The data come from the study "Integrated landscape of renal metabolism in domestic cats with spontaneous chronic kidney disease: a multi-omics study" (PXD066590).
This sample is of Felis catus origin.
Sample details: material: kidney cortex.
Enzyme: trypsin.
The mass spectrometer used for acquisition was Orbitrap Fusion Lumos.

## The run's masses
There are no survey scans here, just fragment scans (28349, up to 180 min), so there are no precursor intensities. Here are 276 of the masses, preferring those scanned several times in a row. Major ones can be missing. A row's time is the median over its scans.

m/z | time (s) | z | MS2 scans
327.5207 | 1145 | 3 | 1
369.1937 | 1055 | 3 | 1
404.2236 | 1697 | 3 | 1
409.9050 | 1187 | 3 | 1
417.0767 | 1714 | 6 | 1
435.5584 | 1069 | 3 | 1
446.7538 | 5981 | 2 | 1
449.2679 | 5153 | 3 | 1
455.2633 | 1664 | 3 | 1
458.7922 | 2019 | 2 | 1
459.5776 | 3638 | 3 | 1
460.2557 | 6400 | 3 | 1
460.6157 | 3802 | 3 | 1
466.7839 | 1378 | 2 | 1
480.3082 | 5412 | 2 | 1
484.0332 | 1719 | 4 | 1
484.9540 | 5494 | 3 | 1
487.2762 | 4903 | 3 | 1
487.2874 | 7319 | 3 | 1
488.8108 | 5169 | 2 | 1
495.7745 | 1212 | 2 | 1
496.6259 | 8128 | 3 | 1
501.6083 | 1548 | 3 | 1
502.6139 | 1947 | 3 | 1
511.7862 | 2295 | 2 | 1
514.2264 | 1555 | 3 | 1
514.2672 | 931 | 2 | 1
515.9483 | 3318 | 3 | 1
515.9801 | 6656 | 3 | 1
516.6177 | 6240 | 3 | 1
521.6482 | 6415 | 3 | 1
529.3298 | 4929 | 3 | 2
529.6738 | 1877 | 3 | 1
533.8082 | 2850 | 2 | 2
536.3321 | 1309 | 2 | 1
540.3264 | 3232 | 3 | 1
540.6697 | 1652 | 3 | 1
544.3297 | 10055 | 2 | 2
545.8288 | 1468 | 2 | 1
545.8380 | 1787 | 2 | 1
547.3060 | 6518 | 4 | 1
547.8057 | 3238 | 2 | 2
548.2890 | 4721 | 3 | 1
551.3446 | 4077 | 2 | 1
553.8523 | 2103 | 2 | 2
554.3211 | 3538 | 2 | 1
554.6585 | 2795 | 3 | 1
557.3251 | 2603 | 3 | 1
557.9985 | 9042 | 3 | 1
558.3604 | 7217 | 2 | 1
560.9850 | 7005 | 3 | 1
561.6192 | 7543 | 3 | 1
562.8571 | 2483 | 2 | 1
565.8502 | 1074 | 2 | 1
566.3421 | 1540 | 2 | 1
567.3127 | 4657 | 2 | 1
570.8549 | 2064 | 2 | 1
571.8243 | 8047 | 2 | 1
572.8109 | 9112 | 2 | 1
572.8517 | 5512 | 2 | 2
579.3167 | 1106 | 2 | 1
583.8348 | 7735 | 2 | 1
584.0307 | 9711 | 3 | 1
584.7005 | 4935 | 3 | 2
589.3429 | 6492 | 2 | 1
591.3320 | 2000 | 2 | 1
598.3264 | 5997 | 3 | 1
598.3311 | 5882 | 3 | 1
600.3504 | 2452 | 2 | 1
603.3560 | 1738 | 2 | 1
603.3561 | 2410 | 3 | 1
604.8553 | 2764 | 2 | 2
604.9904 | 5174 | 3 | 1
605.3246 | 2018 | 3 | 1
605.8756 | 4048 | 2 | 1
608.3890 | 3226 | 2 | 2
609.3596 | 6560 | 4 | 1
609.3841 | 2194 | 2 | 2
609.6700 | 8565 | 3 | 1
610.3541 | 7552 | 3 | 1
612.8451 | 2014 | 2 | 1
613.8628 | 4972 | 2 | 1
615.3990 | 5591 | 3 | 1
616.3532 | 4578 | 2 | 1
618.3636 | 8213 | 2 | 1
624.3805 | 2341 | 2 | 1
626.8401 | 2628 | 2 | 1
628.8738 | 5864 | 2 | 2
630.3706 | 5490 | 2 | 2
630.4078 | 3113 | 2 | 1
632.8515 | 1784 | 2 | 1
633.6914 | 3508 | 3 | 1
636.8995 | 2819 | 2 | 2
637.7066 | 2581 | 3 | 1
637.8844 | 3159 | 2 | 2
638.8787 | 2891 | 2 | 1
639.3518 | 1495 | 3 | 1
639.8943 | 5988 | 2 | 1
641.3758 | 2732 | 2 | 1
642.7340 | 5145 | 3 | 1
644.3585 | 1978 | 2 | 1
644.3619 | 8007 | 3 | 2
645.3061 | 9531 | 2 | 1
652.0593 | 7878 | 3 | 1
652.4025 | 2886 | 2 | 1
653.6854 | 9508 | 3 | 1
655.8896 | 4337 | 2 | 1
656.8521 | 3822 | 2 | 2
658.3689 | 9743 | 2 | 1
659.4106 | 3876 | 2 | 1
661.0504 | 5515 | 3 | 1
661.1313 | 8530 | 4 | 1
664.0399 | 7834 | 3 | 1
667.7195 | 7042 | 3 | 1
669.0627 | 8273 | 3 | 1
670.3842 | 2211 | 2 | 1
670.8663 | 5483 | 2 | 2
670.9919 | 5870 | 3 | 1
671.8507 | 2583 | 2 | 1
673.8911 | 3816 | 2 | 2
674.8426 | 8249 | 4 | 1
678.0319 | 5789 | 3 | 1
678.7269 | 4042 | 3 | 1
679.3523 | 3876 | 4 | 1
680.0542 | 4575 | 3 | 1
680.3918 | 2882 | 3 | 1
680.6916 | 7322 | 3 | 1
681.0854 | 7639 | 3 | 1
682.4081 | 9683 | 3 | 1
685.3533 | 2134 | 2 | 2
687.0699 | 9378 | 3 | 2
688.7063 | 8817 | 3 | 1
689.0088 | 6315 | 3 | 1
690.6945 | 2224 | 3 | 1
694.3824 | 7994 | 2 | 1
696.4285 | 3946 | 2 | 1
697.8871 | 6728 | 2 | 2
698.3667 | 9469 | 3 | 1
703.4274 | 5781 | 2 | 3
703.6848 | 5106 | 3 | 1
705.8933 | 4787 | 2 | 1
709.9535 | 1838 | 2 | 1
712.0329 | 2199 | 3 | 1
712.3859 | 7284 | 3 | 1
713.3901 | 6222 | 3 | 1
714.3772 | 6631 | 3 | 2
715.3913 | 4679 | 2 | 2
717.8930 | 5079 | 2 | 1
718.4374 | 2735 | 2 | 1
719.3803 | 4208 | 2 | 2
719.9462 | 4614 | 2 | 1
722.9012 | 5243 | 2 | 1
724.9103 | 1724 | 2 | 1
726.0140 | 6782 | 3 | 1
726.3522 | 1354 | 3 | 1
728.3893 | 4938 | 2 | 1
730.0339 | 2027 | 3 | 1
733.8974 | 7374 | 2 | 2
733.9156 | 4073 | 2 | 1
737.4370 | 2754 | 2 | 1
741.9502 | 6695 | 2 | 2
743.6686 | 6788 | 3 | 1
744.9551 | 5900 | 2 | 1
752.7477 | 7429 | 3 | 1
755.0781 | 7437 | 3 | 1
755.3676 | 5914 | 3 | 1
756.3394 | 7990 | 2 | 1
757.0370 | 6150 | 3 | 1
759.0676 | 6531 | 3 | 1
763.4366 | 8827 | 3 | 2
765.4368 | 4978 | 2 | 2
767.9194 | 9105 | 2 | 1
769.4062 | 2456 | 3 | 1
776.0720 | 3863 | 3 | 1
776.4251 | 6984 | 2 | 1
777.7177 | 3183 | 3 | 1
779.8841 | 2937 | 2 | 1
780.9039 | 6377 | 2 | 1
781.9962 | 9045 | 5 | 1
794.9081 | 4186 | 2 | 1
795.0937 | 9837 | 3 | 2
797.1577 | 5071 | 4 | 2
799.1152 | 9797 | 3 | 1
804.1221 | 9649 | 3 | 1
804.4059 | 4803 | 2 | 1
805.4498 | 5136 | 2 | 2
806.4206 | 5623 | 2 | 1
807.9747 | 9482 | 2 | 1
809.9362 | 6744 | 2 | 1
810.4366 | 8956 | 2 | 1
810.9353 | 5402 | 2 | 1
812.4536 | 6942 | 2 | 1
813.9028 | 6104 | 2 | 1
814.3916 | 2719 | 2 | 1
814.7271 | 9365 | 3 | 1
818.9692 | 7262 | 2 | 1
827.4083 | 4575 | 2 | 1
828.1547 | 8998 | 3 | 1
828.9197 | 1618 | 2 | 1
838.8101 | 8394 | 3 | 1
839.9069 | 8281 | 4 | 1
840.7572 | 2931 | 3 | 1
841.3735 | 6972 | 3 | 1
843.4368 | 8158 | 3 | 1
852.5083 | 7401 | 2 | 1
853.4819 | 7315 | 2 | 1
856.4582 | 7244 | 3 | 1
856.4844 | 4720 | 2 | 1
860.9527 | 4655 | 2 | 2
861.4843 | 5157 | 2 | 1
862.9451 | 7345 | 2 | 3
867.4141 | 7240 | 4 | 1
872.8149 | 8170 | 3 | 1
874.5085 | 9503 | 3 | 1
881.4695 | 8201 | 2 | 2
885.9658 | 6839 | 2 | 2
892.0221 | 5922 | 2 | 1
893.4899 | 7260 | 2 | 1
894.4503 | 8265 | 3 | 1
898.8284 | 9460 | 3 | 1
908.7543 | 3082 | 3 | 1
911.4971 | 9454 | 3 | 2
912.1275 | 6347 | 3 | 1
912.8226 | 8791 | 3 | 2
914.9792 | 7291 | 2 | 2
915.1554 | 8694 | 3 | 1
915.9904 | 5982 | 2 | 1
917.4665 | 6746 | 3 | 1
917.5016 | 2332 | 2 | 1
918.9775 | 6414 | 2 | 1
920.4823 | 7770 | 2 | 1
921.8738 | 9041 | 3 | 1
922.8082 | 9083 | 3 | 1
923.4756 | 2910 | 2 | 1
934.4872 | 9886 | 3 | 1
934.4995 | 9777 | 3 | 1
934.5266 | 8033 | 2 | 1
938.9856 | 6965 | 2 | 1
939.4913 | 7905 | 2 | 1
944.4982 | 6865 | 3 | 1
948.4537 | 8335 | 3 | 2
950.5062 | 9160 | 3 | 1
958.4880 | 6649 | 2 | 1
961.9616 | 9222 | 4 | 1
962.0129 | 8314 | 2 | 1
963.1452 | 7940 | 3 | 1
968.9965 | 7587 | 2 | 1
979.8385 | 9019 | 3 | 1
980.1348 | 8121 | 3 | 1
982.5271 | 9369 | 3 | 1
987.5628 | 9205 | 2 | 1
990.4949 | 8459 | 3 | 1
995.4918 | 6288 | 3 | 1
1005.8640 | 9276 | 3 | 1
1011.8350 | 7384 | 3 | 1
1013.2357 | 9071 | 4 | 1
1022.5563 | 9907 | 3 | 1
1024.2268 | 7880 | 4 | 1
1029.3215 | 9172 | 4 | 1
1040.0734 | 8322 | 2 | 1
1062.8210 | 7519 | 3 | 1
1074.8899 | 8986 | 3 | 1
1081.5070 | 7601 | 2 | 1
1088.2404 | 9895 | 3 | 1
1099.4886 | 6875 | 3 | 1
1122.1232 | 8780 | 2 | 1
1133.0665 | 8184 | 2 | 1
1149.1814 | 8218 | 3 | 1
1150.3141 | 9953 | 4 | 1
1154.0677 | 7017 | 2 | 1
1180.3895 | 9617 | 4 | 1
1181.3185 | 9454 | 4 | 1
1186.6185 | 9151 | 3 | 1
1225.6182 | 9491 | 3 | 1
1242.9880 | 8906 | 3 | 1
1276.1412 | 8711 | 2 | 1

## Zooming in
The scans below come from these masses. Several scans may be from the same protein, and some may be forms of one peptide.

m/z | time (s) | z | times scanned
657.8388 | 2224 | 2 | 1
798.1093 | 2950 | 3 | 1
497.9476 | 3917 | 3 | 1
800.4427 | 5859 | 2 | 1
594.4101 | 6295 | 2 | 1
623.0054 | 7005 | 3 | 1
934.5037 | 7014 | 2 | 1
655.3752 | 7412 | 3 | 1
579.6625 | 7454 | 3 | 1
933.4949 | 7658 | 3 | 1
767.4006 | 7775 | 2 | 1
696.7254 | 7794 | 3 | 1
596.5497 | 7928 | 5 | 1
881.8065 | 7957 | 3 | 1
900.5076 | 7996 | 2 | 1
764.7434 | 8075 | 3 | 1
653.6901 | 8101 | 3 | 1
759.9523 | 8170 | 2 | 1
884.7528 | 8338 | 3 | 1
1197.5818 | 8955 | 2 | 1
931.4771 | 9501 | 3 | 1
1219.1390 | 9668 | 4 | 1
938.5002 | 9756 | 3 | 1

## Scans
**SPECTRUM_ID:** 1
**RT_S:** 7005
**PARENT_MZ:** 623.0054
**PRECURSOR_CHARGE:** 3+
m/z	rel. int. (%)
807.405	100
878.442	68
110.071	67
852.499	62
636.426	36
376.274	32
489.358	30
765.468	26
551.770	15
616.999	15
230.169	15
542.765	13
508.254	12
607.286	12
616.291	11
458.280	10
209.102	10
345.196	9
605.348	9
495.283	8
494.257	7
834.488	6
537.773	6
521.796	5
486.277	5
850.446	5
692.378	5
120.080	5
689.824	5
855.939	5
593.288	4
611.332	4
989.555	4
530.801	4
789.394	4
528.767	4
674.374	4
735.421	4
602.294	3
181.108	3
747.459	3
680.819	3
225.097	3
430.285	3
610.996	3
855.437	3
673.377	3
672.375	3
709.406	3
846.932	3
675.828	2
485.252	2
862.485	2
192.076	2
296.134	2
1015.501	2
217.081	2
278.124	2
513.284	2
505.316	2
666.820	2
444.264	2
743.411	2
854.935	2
ID: (tmt)-DLFSDAHSEFLK(tmt)
Posterior probability: 99%
Source protein: Protein disulfide-isomerase (PDIA3, A0ABI8ACP4)
What each peak is:
ion	m/z
Imm-H	110.071
Imm-F	120.080
int AH-CO	181.108
int AH	209.102
int SE	217.081
int HS	225.097
whole tag	230.169
int AHS-H2O	278.124
int AHS	296.134
b1	345.196
y1	376.274
a2	430.285
b2	458.280
y6-H2O^2	486.277
y2	489.358
y6^2	495.283
b7^2	508.254
y7-H2O^2	521.796
y7^2	530.801
b8-H2O^2	542.765
b8^2	551.770
b3	605.348
b9-H2O^2	607.286
b9^2	616.291
precursor-H2O^3	616.999
y3	636.426
b4-H2O	674.374
b10-H2O^2	680.819
b10^2	689.824
b4	692.378
y4-H2O	747.459
y4	765.468
b5-H2O	789.394
b5	807.405
y5-H2O	834.488
a6	850.446
y5	852.499
b6	878.442
y6	989.555
b7	1015.501

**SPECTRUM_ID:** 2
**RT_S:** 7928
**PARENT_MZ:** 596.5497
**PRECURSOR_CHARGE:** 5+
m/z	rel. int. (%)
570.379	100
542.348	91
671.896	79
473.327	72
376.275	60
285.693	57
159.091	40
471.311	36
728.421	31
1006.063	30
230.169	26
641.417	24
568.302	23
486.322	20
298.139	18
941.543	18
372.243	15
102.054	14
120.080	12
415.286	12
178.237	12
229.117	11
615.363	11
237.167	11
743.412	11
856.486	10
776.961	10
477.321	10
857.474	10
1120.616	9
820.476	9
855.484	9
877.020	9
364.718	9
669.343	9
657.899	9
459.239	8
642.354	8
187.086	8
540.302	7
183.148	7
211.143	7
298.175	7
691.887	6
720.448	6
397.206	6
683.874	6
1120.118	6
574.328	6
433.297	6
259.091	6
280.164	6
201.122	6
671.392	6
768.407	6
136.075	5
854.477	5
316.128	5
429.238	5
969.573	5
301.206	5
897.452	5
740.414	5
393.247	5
ID: (tmt)-AAVAWEAGK(tmt)PLSIEEVEVAPPK(tmt)
Posterior probability: 99%
Source protein: S-(hydroxymethyl)glutathione dehydrogenase (ADH5, A0ABI7ZZ88)
What each peak is:
ion	m/z
Imm-E	102.054
Imm-W	159.091
int PL-CO	183.148
int LS	201.122
int PL	211.143
int EV	229.117
whole tag	230.169
y2^2	237.167
int EE	259.091
int PLS-H2O	280.164
y3^2	285.693
int PLS	298.175
b1	301.206
int WE	316.128
b2	372.243
y1	376.275
int EVAP	397.206
int GK(tmt)	415.286
b3	471.311
y2	473.327
int AGK(tmt)	486.322
int PLSIE	540.302
b4	542.348
y3	570.379
int EAGK(tmt)	615.363
y4	641.417
int PLSIEE	669.343
b9^2	671.896
b5	728.421
b11^2	776.961
b12^2	820.476
b6	857.474
b13^2	877.020
b14^2	941.543
b15^2	1006.063
b17^2	1120.118
b17^2 13C	1120.616

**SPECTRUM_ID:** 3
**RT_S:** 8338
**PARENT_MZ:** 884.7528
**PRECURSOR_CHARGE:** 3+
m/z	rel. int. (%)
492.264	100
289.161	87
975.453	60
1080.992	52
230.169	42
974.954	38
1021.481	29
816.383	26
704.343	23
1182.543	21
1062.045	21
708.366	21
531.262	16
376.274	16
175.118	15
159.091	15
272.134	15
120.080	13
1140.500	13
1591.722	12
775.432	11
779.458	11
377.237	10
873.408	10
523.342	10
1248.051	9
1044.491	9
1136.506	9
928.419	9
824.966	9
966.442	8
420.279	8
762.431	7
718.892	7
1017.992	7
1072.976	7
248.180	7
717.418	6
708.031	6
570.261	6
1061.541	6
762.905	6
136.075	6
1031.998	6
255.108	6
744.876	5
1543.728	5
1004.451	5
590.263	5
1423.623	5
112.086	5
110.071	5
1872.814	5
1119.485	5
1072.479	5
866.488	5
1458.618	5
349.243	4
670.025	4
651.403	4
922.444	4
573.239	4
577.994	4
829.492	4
ID: (tmt)-FDPDGSGRPATWDNFGIWDNR
Posterior probability: 99%
Source protein: PPM-type phosphatase domain-containing protein (PPM1K, A0ABI7ZDR5)
What each peak is:
ion	m/z
Imm-R-NH3	112.086
Imm-F	120.080
Imm-W	159.091
y1	175.118
whole tag	230.169
y2-NH3	272.134
y2	289.161
a1	349.243
b1	377.237
b2	492.264
b8^2	531.262
int PDGSGR	570.261
y4-NH3	573.239
y4	590.263
b4	704.343
b13^2	816.383
b14^2	873.408
b16-H2O^2	966.442
y17^2	974.954
b16^2	975.453
y8-NH3	1004.451
y8	1021.481
b17^2	1031.998
b8-NH3	1044.491
y19-NH3^2	1072.479
y19-NH3^2 13C	1072.976
y19^2	1080.992
y9-NH3	1119.485
y9	1136.506
b19^2	1182.543
y11	1423.623
y13	1591.722

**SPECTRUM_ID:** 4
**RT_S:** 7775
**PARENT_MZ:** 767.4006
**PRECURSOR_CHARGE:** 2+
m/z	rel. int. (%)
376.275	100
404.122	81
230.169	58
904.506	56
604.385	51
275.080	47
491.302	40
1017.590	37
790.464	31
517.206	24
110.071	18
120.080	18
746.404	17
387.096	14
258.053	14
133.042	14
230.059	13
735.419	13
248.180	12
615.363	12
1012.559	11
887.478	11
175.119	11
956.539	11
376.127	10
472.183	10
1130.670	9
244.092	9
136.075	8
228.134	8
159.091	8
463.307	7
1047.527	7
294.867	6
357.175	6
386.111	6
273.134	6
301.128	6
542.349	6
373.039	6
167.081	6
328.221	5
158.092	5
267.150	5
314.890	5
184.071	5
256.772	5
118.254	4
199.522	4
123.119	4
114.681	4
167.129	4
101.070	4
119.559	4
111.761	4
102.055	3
ID: C(cam)NEIINWLDK(tmt)
Posterior probability: 99%
Source protein: Heat shock protein family A (Hsp70) member 8 (HSPA8, A0ABI7YYV4)
What each peak is:
ion	m/z
Imm-E	102.055
a1	133.042
Imm-W	159.091
int IN	228.134
whole tag	230.169
int NE	244.092
b2-NH3	258.053
int NW-CO	273.134
b2	275.080
int NW	301.128
int NEI	357.175
a3	376.127
y1	376.275
b3-H2O	386.111
b3-NH3	387.096
b3	404.122
y2	491.302
b4	517.206
y3	604.385
y4	790.464
y5-NH3	887.478
y5	904.506
y6	1017.590
y7	1130.670

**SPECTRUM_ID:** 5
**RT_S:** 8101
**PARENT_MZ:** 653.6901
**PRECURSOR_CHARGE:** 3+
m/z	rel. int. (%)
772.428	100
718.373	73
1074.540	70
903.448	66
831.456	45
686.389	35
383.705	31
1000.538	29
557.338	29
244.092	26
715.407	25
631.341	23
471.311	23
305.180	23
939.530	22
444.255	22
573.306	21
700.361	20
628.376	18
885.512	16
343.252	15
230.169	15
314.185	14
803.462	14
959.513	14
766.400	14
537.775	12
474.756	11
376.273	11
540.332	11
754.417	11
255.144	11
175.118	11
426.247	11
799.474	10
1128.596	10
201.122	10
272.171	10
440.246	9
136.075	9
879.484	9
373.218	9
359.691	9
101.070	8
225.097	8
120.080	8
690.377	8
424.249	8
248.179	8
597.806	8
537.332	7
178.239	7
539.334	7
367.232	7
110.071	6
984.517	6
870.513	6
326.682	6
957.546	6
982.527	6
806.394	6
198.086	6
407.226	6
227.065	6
ID: (tmt)-IQC(cam)SLQDIGSALATPR
Posterior probability: 99%
Source protein: Cobalamin adenosyltransferase-like domain-containing protein (MMAB, A0ABI8AGD9)
What each peak is:
ion	m/z
Imm-Q	101.070
y1	175.118
int SL	201.122
whole tag	230.169
int QD	244.092
y2-NH3	255.144
y2	272.171
b1	343.252
y3	373.218
y4-H2O	426.247
y4	444.255
b2	471.311
y5	557.338
y6	628.376
b3	631.341
a4	690.377
b4-H2O	700.361
y7	715.407
b4	718.373
y8-H2O	754.417
y8	772.428
a5	803.462
b5	831.456
y9	885.512
b6	959.513
y10-H2O	982.527
y10	1000.538
b7	1074.540
y11	1128.596

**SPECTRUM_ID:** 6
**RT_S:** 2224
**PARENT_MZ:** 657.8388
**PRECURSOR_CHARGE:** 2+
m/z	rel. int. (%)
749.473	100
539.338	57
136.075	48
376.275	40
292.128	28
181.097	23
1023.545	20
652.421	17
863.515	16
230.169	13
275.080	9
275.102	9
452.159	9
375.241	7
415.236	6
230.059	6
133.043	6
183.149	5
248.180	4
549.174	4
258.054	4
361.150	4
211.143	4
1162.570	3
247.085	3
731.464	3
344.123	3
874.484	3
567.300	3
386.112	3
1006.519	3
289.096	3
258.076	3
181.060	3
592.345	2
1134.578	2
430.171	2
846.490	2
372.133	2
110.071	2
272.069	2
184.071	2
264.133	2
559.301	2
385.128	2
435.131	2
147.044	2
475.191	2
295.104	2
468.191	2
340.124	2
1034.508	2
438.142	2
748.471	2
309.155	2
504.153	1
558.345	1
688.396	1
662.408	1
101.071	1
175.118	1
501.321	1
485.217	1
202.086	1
ID: YQC(cam)NPLYK(tmt)
Posterior probability: 99%
Source protein: Haptoglobin (E3UTY9)
What each peak is:
ion	m/z
Imm-Q	101.071
Imm-C(cam)	133.043
Imm-Y	136.075
int PL-CO	183.149
int PL	211.143
whole tag	230.169
int C(cam)N-CO	247.085
a2	264.133
int C(cam)N	275.080
b2-NH3	275.102
int QC(cam)	289.096
b2	292.128
int C(cam)NP	372.133
y4^2	375.241
y1	376.275
b3-NH3	435.131
b3	452.159
int C(cam)NPL	485.217
y2	539.338
b4-NH3	549.174
y3	652.421
y4-H2O	731.464
y4	749.473
y5-NH3	846.490
y5	863.515
y6-NH3	1006.519
y6	1023.545
y7-NH3	1134.578

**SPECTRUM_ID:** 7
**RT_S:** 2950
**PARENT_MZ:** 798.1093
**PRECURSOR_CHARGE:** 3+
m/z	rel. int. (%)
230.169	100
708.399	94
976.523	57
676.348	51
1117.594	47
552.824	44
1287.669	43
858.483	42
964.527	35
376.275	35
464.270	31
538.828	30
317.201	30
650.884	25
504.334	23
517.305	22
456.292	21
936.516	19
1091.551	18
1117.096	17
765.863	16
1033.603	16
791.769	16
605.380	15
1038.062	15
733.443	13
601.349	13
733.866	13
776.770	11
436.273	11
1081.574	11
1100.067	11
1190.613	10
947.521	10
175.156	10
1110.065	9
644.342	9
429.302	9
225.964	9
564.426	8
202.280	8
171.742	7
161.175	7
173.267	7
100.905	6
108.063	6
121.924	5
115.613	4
ID: (tmt)-SFPDK(tmt)APVN(deam)GGEQTQK(tmt) picked at isotope +1
Posterior probability: 90%
Source protein: Tight junction protein 1 (TJP1, A0ABI7WNW2)
What each peak is:
ion	m/z
whole tag	230.169
b1	317.201
y1	376.275
int K(tmt)A	429.302
a2	436.273
b2	464.270
y2	504.334
b5^2	517.305
b6^2	552.824
b7^2	601.349
y3	605.380
y10^2	644.342
b8^2	650.884
b4	676.348
b9^2	708.399
y4	733.443
precursor-H2O^3	791.769
y12^2	858.483
y14^2	964.527
y7	976.523
b5	1033.603
y15^2	1038.062
y8	1091.551
y9	1190.613
y10	1287.669

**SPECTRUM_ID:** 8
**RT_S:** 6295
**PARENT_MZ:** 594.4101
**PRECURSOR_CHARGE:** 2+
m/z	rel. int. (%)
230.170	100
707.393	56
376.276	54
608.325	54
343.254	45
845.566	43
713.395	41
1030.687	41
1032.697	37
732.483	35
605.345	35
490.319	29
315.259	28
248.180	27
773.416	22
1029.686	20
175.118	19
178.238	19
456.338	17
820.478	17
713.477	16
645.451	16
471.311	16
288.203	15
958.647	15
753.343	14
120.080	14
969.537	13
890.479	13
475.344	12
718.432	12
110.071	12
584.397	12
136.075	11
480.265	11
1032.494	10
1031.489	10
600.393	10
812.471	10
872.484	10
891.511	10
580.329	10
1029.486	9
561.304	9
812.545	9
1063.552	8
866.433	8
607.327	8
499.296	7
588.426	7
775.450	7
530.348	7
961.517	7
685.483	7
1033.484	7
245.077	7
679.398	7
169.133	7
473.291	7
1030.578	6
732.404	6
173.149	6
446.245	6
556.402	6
ID: (tmt)-IISGLVK(tmt)
Posterior probability: 90%
Source protein: Flavin-containing monooxygenase 5 (FMO5, A0ABI8ACI5)
What each peak is:
ion	m/z
whole tag	230.170
a1	315.259
b1	343.254
y1	376.276
b2	456.338
y2	475.344
y3	588.426
b4	600.393
y4	645.451
a5	685.483
b5	713.477
y5	732.483
b6	812.545
y6	845.566
Probably mixed in: (tmt)-YSQVLADGLDNK(tmt) (3+, m/z 594.33): b2 480.265, y2 490.319, y3 605.345, b3 608.325, b4 707.393, y4 718.432, y5 775.450, b5 820.478, y6 890.479, b6 891.511, y7 961.517

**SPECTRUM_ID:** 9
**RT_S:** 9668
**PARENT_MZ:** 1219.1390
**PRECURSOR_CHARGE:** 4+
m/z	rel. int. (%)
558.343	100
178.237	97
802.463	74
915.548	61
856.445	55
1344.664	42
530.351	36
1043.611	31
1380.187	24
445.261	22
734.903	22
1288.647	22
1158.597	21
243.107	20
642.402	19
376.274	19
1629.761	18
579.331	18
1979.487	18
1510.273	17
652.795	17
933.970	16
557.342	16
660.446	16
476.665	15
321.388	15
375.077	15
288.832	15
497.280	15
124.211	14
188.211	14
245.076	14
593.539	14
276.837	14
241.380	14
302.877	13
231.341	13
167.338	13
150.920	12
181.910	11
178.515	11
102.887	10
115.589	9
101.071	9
ID: unknown

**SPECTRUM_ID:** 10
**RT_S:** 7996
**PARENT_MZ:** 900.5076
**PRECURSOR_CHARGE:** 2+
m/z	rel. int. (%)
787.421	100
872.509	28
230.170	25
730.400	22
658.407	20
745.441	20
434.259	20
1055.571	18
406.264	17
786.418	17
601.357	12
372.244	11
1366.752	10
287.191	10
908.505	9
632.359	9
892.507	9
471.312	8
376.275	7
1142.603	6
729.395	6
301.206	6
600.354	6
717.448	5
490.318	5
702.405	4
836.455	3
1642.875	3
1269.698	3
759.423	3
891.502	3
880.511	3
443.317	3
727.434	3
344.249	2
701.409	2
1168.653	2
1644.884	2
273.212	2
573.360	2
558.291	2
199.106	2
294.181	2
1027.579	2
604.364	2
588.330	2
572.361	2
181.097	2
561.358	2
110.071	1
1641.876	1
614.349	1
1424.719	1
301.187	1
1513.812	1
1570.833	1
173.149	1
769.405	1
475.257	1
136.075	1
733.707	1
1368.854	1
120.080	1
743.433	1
ID: (tmt)-GFPTIYFSPANK(tmt)
Posterior probability: 99%
Source protein: Protein disulfide-isomerase (PDIA3, A0ABI8ACP4)
What each peak is:
ion	m/z
Imm-F	120.080
Imm-Y	136.075
whole tag	230.170
b1	287.191
y1	376.275
a2	406.264
b2	434.259
int PTIY	475.257
y2	490.318
y3	561.358
a4	604.364
b4-H2O	614.349
b4	632.359
y4	658.407
a5	717.448
b5-H2O	727.434
b5	745.441
a6	880.511
precursor-H2O^2	891.502
y6	892.507
b6	908.505
a7	1027.579
b7	1055.571
b8	1142.603
y8	1168.653
y9	1269.698
y10	1366.752
y11	1513.812

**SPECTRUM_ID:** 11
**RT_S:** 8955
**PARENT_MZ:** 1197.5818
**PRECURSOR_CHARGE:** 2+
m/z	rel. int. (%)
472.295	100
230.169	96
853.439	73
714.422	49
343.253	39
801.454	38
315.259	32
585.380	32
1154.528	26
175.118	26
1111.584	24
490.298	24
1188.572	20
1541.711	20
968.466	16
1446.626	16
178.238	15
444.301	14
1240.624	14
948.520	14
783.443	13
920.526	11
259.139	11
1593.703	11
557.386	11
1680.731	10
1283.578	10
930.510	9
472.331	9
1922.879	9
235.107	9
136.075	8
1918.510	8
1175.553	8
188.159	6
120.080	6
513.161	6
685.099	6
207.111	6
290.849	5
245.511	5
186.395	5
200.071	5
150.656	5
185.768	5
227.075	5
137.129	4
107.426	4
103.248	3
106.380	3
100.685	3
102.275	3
ID: (tmt)-IEIESFYEGEDFSETLTR
Posterior probability: 99%
Source protein: 78 kDa glucose-regulated protein (HSPA5, A0ABI7ZXH2)
What each peak is:
ion	m/z
Imm-F	120.080
Imm-Y	136.075
y1	175.118
int SF-CO	207.111
whole tag	230.169
int SF	235.107
y2-NH3	259.139
a1	315.259
b1	343.253
a2	444.301
b2	472.295
y4	490.298
a3	557.386
b3	585.380
b4	714.422
b5-H2O	783.443
b5	801.454
y7	853.439
a6	920.526
b6-H2O	930.510
b6	948.520
y8	968.466
b7	1111.584
y10	1154.528
precursor-H2O^2	1188.572
b8	1240.624
y11	1283.578
y12	1446.626
b11	1541.711
y13	1593.703
y14	1680.731

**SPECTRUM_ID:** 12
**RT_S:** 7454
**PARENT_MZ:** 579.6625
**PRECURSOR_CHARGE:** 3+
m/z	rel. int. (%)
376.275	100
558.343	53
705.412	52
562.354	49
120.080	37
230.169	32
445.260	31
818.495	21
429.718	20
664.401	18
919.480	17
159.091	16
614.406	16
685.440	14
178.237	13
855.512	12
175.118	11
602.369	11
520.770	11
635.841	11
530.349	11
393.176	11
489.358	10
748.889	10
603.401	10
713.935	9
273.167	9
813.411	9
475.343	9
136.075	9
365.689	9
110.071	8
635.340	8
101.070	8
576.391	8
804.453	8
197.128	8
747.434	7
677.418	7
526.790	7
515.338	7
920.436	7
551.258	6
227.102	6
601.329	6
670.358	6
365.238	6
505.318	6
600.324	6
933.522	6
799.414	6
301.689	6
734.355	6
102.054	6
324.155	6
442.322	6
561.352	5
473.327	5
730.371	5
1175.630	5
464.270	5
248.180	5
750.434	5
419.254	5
ID: (tmt)-SQIFLN(deam)GGQWK(tmt)
Posterior probability: 99%
Source protein: Androgen dependent TFPI regulating protein (ADTRP, A0ABI7XFP9)
What each peak is:
ion	m/z
Imm-Q	101.070
Imm-F	120.080
Imm-W	159.091
whole tag	230.169
y2-NH3^2	273.167
y1	376.275
b2	445.260
a3	530.349
b3	558.343
y2	562.354
a4	677.418
b4	705.412
y4	747.434
y5	804.453
b5	818.495
y6	919.480
b6	933.522
b9	1175.630

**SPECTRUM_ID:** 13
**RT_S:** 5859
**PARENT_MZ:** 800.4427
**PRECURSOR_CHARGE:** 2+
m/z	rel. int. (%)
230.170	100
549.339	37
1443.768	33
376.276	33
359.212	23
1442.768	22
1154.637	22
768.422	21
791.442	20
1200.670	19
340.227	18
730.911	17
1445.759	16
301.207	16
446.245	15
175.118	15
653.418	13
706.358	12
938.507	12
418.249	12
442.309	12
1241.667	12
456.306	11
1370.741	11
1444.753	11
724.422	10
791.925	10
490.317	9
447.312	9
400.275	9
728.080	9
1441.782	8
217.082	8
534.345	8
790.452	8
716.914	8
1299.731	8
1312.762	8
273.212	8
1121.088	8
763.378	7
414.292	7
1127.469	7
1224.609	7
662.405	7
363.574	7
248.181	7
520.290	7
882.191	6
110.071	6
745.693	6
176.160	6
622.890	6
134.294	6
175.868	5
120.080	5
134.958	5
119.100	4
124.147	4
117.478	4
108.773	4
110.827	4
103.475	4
ID: (tmt)-ESPYGLSFNK(tmt)
Posterior probability: 99%
Source protein: Tight junction protein 1 (TJP1, A0ABI7WNW2)
What each peak is:
ion	m/z
Imm-F	120.080
whole tag	230.170
b1	359.212
y1	376.276
a2	418.249
b2	446.245
y2	490.317
y7-H2O^2	520.290
b4	706.358
y4	724.422
b5	763.378
precursor-H2O^2	791.442
precursor-NH3^2	791.925
y8	1154.637
b9	1224.609
y9	1241.667

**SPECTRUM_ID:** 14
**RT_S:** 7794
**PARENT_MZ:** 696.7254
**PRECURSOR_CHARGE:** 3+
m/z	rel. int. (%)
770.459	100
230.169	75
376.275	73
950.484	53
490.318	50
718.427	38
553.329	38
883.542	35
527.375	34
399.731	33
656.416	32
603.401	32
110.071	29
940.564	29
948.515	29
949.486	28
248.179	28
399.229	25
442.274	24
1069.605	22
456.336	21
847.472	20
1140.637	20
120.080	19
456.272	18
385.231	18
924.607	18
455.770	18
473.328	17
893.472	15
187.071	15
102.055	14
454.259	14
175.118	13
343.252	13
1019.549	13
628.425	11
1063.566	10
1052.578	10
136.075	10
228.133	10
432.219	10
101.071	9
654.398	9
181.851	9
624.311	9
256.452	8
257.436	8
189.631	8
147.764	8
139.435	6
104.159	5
ID: (tmt)-ILAENLGEATEDLNK(tmt)
Posterior probability: 99%
Source protein: Vacuolar protein sorting 13 homolog C (VPS13C, A0ABI7ZRU8)
What each peak is:
ion	m/z
Imm-E	102.055
int GE	187.071
int NL	228.133
whole tag	230.169
b1	343.252
y1	376.275
b2	456.336
y2	490.318
b3	527.375
y3	603.401
a4	628.425
b4	656.416
y4	718.427
b5	770.459
y5	847.472
b6	883.542
b7	940.564
y6	948.515
y7	1019.549
b8-NH3	1052.578
b8	1069.605
b9	1140.637

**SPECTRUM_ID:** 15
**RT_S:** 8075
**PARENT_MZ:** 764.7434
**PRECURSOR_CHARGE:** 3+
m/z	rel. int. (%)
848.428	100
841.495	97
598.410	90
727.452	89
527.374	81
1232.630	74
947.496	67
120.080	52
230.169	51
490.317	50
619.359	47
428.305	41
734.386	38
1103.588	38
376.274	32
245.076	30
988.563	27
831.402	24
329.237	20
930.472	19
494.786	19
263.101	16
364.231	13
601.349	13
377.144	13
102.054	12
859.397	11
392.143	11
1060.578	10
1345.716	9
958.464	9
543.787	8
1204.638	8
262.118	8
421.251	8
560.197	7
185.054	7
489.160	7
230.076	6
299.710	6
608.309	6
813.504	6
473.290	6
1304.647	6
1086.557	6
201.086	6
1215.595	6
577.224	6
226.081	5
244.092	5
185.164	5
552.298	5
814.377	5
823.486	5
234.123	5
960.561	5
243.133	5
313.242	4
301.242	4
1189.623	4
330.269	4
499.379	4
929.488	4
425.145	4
ID: (tmt)-VVVAENFDEIVNDENK(tmt)
Posterior probability: 99%
Source protein: Protein disulfide-isomerase (PDIA3, A0ABI8ACP4)
What each peak is:
ion	m/z
Imm-E	102.054
Imm-F	120.080
int AE	201.086
int EN-H2O	226.081
int ND	230.076
whole tag	230.169
int NF-CO	234.123
int EI	243.133
int EN	244.092
int DE	245.076
int NF	262.118
int FD	263.101
a1	301.242
b1	329.237
y1	376.274
int NFD	377.144
int FDE	392.143
b2	428.305
y2-NH3	473.290
y2	490.317
a3	499.379
b3	527.374
b4	598.410
y3-H2O	601.349
y3	619.359
b5	727.452
y4	734.386
a6	813.504
b6-H2O	823.486
y5-NH3	831.402
b6	841.495
y5	848.428
y6-H2O	929.488
y6-NH3	930.472
y6	947.496
b7	988.563
y7	1060.578
b8-NH3	1086.557
b8	1103.588
y8	1189.623
a9	1204.638
b9-NH3	1215.595
b9	1232.630
y9	1304.647
b10	1345.716

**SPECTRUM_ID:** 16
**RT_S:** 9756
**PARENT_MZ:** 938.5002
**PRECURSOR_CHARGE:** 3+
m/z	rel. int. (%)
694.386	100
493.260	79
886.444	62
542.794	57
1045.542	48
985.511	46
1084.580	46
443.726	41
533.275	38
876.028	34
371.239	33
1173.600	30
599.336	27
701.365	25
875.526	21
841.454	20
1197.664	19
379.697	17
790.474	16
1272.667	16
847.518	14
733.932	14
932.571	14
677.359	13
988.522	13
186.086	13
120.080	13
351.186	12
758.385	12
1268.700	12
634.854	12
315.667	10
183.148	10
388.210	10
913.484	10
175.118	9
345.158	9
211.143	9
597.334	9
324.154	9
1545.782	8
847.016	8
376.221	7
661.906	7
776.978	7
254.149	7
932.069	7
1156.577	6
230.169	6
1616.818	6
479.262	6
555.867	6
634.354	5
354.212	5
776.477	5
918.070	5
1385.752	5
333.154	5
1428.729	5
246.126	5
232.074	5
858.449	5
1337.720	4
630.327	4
ID: (tmt)-TSDPAGQVVIAC(cam)LVQGFFPPEPVR
Posterior probability: 99%
Source protein: a variant or close relative of IgA constant region (A0A291NGR8)
What each peak is:
ion	m/z
Imm-F	120.080
y1	175.118
int GQ	186.086
whole tag	230.169
int AC(cam)	232.074
int PPE	324.154
int QGF	333.154
int IAC(cam)	345.158
y3-NH3	354.212
y3	371.239
b3	533.275
y5	597.334
b4	630.327
y6-NH3	677.359
y6	694.386
b5	701.365
b6	758.385
y7	841.454
a7	858.449
b7	886.444
b8	985.511
y8	988.522
y9	1045.542
b9	1084.580
y10-NH3	1156.577
y10	1173.600
b10	1197.664
b11	1268.700
y11	1272.667
y12	1385.752
b12	1428.729
y13	1545.782
y14	1616.818

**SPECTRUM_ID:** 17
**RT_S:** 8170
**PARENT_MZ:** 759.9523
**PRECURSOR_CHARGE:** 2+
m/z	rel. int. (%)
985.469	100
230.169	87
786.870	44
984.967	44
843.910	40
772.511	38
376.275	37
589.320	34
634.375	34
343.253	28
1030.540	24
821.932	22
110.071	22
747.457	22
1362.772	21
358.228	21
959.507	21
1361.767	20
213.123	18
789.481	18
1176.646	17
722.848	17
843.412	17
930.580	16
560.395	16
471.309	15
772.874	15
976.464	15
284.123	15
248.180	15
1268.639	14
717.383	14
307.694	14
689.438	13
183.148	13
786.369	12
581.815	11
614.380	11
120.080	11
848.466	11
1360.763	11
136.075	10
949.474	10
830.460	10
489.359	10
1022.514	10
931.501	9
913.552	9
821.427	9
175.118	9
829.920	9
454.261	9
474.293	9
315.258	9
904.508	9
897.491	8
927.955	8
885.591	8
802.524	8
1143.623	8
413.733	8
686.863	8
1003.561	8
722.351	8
ID: (tmt)-LMDQLEALK(tmt)
Posterior probability: 99%
Source protein: Vesicle trafficking 1 (VTA1, A0ABI7WS36)
What each peak is:
ion	m/z
whole tag	230.169
a1	315.258
b1	343.253
y1	376.275
b2	474.293
y2	489.359
y3	560.395
b3	589.320
y4	689.438
b4	717.383
y5	802.524
b5	830.460
y6-NH3	913.552
y6	930.580
b6	959.507
b7	1030.540
b8	1143.623
y8	1176.646

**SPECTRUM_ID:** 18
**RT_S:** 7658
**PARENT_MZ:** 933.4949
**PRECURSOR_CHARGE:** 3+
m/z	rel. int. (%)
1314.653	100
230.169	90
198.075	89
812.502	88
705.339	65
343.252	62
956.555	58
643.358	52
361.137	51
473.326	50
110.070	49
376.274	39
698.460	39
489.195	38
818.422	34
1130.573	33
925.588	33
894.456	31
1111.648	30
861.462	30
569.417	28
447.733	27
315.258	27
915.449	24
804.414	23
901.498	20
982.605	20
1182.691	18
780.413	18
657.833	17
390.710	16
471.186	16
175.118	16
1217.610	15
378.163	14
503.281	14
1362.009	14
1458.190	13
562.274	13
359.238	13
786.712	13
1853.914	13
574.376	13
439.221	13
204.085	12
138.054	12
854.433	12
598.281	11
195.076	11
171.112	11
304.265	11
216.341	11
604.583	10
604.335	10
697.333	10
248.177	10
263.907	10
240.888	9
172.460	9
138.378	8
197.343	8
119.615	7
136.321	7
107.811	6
ID: (tmt)-ILLENLGEASSQPSPTQSTQEAIR
Posterior probability: 99%
Source protein: Vacuolar protein sorting 13 homolog C (VPS13C, A0ABI7ZRU8)
What each peak is:
ion	m/z
y1	175.118
whole tag	230.169
a1	315.258
b1	343.252
y3	359.238
b3	569.417
int PSPTQS	598.281
y12^2	657.833
b4	698.460
y7	804.414
b5	812.502
y8-NH3	915.449
b6	925.588
b7	982.605
b8	1111.648
y10	1130.573
b9	1182.691
y11	1217.610
y12	1314.653

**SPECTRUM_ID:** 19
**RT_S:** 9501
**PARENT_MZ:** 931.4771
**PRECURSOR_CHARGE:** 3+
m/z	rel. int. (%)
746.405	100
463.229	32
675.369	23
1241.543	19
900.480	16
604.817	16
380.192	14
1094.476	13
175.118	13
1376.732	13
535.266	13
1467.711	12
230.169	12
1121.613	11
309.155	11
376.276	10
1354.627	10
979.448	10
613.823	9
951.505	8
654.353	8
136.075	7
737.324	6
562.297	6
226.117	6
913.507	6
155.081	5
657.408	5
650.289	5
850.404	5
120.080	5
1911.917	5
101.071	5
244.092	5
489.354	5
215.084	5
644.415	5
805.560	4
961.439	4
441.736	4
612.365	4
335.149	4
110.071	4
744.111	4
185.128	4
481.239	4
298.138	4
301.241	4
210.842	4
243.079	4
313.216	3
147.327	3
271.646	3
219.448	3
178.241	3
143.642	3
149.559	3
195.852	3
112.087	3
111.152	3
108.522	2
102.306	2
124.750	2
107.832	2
ID: (tmt)-VC(cam)SVAPGPQTVLIFDELSDSLC(cam)R
Posterior probability: 99%
Source protein: Peptidase M3A/M3B catalytic domain-containing protein (MIPEP, A0ABI7YP33)
What each peak is:
ion	m/z
Imm-Q	101.071
Imm-R-NH3	112.087
Imm-F	120.080
int PG	155.081
y1	175.118
int PQ	226.117
whole tag	230.169
a1	301.241
y2	335.149
int PGPQ	380.192
int PGPQT	481.239
y4	535.266
y5	650.289
b4	675.369
y6	737.324
b5	746.405
y7	850.404
b7	900.480
y8-H2O	961.439
y8	979.448
y9	1094.476
y10	1241.543
y11	1354.627
y12	1467.711

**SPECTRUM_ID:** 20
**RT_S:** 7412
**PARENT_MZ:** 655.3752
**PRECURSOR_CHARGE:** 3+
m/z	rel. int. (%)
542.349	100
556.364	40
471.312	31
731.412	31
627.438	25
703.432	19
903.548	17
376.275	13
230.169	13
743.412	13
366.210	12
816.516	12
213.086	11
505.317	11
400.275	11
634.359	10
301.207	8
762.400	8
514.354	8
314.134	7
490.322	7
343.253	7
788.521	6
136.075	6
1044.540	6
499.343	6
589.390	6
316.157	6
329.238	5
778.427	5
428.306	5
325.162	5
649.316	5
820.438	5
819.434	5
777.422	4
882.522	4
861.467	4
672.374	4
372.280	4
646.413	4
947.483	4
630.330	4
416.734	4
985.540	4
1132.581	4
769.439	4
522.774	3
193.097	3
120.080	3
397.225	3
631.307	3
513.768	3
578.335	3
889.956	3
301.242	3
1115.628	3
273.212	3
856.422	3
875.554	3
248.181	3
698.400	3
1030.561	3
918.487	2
ID: unknown

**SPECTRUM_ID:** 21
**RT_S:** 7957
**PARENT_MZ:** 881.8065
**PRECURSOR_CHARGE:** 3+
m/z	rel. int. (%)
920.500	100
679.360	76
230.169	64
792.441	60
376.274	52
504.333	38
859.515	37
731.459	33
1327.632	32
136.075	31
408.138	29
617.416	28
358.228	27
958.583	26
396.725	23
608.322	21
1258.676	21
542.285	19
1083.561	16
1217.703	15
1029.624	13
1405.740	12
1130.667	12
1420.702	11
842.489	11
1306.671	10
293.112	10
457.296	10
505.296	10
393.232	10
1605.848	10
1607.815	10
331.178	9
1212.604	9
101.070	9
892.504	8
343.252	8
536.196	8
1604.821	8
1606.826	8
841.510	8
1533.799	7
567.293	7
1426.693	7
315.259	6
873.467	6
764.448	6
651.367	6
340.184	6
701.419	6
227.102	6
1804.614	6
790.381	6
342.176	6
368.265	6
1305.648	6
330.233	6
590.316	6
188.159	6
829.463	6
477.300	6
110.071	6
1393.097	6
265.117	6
ID: (tmt)-YAGSALQYEDVSTAVQNLQK(tmt)
Posterior probability: 99%
Source protein: Vesicle trafficking 1 (VTA1, A0ABI7WS36)
What each peak is:
ion	m/z
Imm-Q	101.070
Imm-Y	136.075
whole tag	230.169
int YE-CO	265.117
int YE	293.112
int VQN	342.176
y1	376.274
b1	393.232
int YED	408.138
y2	504.333
int QYED	536.196
b4-H2O	590.316
b4	608.322
y3	617.416
a5	651.367
b5	679.360
y4	731.459
a6	764.448
b6	792.441
y5-NH3	842.489
y5	859.515
a7	892.504
b7	920.500
y6	958.583
y7	1029.624
b8	1083.561
y8	1130.667
b9	1212.604
y9	1217.703
b10	1327.632
b11	1426.693

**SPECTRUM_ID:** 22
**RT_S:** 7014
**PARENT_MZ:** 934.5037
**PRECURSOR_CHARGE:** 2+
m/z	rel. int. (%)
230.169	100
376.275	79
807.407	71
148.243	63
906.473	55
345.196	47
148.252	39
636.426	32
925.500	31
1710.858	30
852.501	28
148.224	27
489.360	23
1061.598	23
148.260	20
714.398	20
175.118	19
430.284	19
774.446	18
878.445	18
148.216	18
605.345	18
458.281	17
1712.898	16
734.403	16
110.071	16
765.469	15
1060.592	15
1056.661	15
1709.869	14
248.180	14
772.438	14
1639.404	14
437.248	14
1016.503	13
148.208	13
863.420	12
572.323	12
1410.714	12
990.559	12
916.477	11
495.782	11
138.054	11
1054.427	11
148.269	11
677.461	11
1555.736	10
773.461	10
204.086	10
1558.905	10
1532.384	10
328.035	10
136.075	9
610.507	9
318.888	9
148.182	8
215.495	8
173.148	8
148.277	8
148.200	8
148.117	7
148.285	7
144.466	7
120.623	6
ID: (tmt)-DLFSDAHSEFLK(tmt) picked at isotope +1
Posterior probability: 99%
Source protein: Protein disulfide-isomerase (PDIA3, A0ABI8ACP4)
What each peak is:
ion	m/z
Imm-H	110.071
whole tag	230.169
b1	345.196
y1	376.275
a2	430.284
b2	458.281
y2	489.360
b3	605.345
y3	636.426
y4	765.469
b5	807.407
y5	852.501
b6	878.445
y7	1060.592
y7 13C	1061.598

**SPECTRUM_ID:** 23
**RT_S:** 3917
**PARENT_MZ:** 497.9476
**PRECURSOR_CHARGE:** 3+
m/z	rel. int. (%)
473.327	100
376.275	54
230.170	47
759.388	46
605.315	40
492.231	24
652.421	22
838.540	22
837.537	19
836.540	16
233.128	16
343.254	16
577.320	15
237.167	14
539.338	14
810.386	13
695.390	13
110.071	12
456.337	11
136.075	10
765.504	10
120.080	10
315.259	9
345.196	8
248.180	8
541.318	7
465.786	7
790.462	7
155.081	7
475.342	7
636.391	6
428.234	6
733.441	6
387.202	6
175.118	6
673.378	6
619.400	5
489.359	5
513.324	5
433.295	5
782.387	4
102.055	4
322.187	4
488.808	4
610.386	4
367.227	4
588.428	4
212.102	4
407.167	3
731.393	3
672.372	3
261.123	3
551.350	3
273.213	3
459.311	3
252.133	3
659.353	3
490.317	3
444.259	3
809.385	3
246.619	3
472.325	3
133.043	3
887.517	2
ID: (tmt)-DM(ox)LPGPYPK(tmt)
Posterior probability: 99%
Source protein: Complex I-ASHI (NMRK1, A0ABI7YWV1)
What each peak is:
ion	m/z
Imm-Y	136.075
int PG	155.081
whole tag	230.170
int PY-CO	233.128
y2^2	237.167
int PGP	252.133
int PY	261.123
b1	345.196
y4^2	367.227
y1	376.275
b2-CH4SO	428.234
y6^2	444.259
y2	473.327
b2	492.231
b3-CH4SO	541.318
a3	577.320
b3	605.315
y3	636.391
b5-CH4SO	695.390
a5	731.393
y4	733.441
b5	759.388
y5	790.462
y6	887.517

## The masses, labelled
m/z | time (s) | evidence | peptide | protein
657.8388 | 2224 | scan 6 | YQC(cam)NPLYK(tmt) | Haptoglobin (E3UTY9)
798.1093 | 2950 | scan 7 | (tmt)-SFPDK(tmt)APVN(deam)GGEQTQK(tmt) picked at isotope +1 | TJP1
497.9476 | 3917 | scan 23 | (tmt)-DM(ox)LPGPYPK(tmt) | NMRK1
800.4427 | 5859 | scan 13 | (tmt)-ESPYGLSFNK(tmt) | TJP1
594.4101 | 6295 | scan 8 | (tmt)-IISGLVK(tmt) | FMO5
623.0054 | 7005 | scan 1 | (tmt)-DLFSDAHSEFLK(tmt) | PDIA3
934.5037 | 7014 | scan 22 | (tmt)-DLFSDAHSEFLK(tmt) picked at isotope +1 | PDIA3
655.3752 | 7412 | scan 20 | unassigned | -
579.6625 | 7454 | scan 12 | (tmt)-SQIFLN(deam)GGQWK(tmt) | ADTRP
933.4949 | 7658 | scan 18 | (tmt)-ILLENLGEASSQPSPTQSTQEAIR | VPS13C
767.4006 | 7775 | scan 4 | C(cam)NEIINWLDK(tmt) | HSPA8
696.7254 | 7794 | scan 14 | (tmt)-ILAENLGEATEDLNK(tmt) | VPS13C
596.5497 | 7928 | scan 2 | (tmt)-AAVAWEAGK(tmt)PLSIEEVEVAPPK(tmt) | ADH5
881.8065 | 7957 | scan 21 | (tmt)-YAGSALQYEDVSTAVQNLQK(tmt) | VTA1
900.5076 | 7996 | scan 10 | (tmt)-GFPTIYFSPANK(tmt) | PDIA3
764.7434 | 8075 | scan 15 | (tmt)-VVVAENFDEIVNDENK(tmt) | PDIA3
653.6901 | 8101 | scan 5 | (tmt)-IQC(cam)SLQDIGSALATPR | MMAB
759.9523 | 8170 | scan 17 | (tmt)-LMDQLEALK(tmt) | VTA1
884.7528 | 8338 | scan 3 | (tmt)-FDPDGSGRPATWDNFGIWDNR | PPM1K
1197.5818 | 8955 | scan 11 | (tmt)-IEIESFYEGEDFSETLTR | HSPA5
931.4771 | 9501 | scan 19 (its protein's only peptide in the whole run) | (tmt)-VC(cam)SVAPGPQTVLIFDELSDSLC(cam)R | MIPEP (rests on one peptide)
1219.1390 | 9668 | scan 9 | unassigned | -
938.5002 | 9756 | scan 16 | (tmt)-TSDPAGQVVIAC(cam)LVQGFFPPEPVR | a variant or close relative of IgA constant region (A0A291NGR8)

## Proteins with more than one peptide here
- Scans 1, 10, 15 and 22: 3 peptides of Protein disulfide-isomerase (PDIA3, A0ABI8ACP4). These scans cover residues 162-173, 380-395 and 449-460 of its 505 residues.
- Scans 7 and 13: 2 peptides of Tight junction protein 1 (TJP1, A0ABI7WNW2). These scans cover residues 622-631 and 1609-1624 of its 1874 residues.
- Scans 14 and 18: 2 peptides of Vacuolar protein sorting 13 homolog C (VPS13C, A0ABI7ZRU8). These scans cover residues 1343-1357 and 1859-1882 of its 3730 residues.
- Scans 17 and 21: 2 peptides of Vesicle trafficking 1 (VTA1, A0ABI7WS36). These scans cover residues 63-71 and 292-311 of its 321 residues.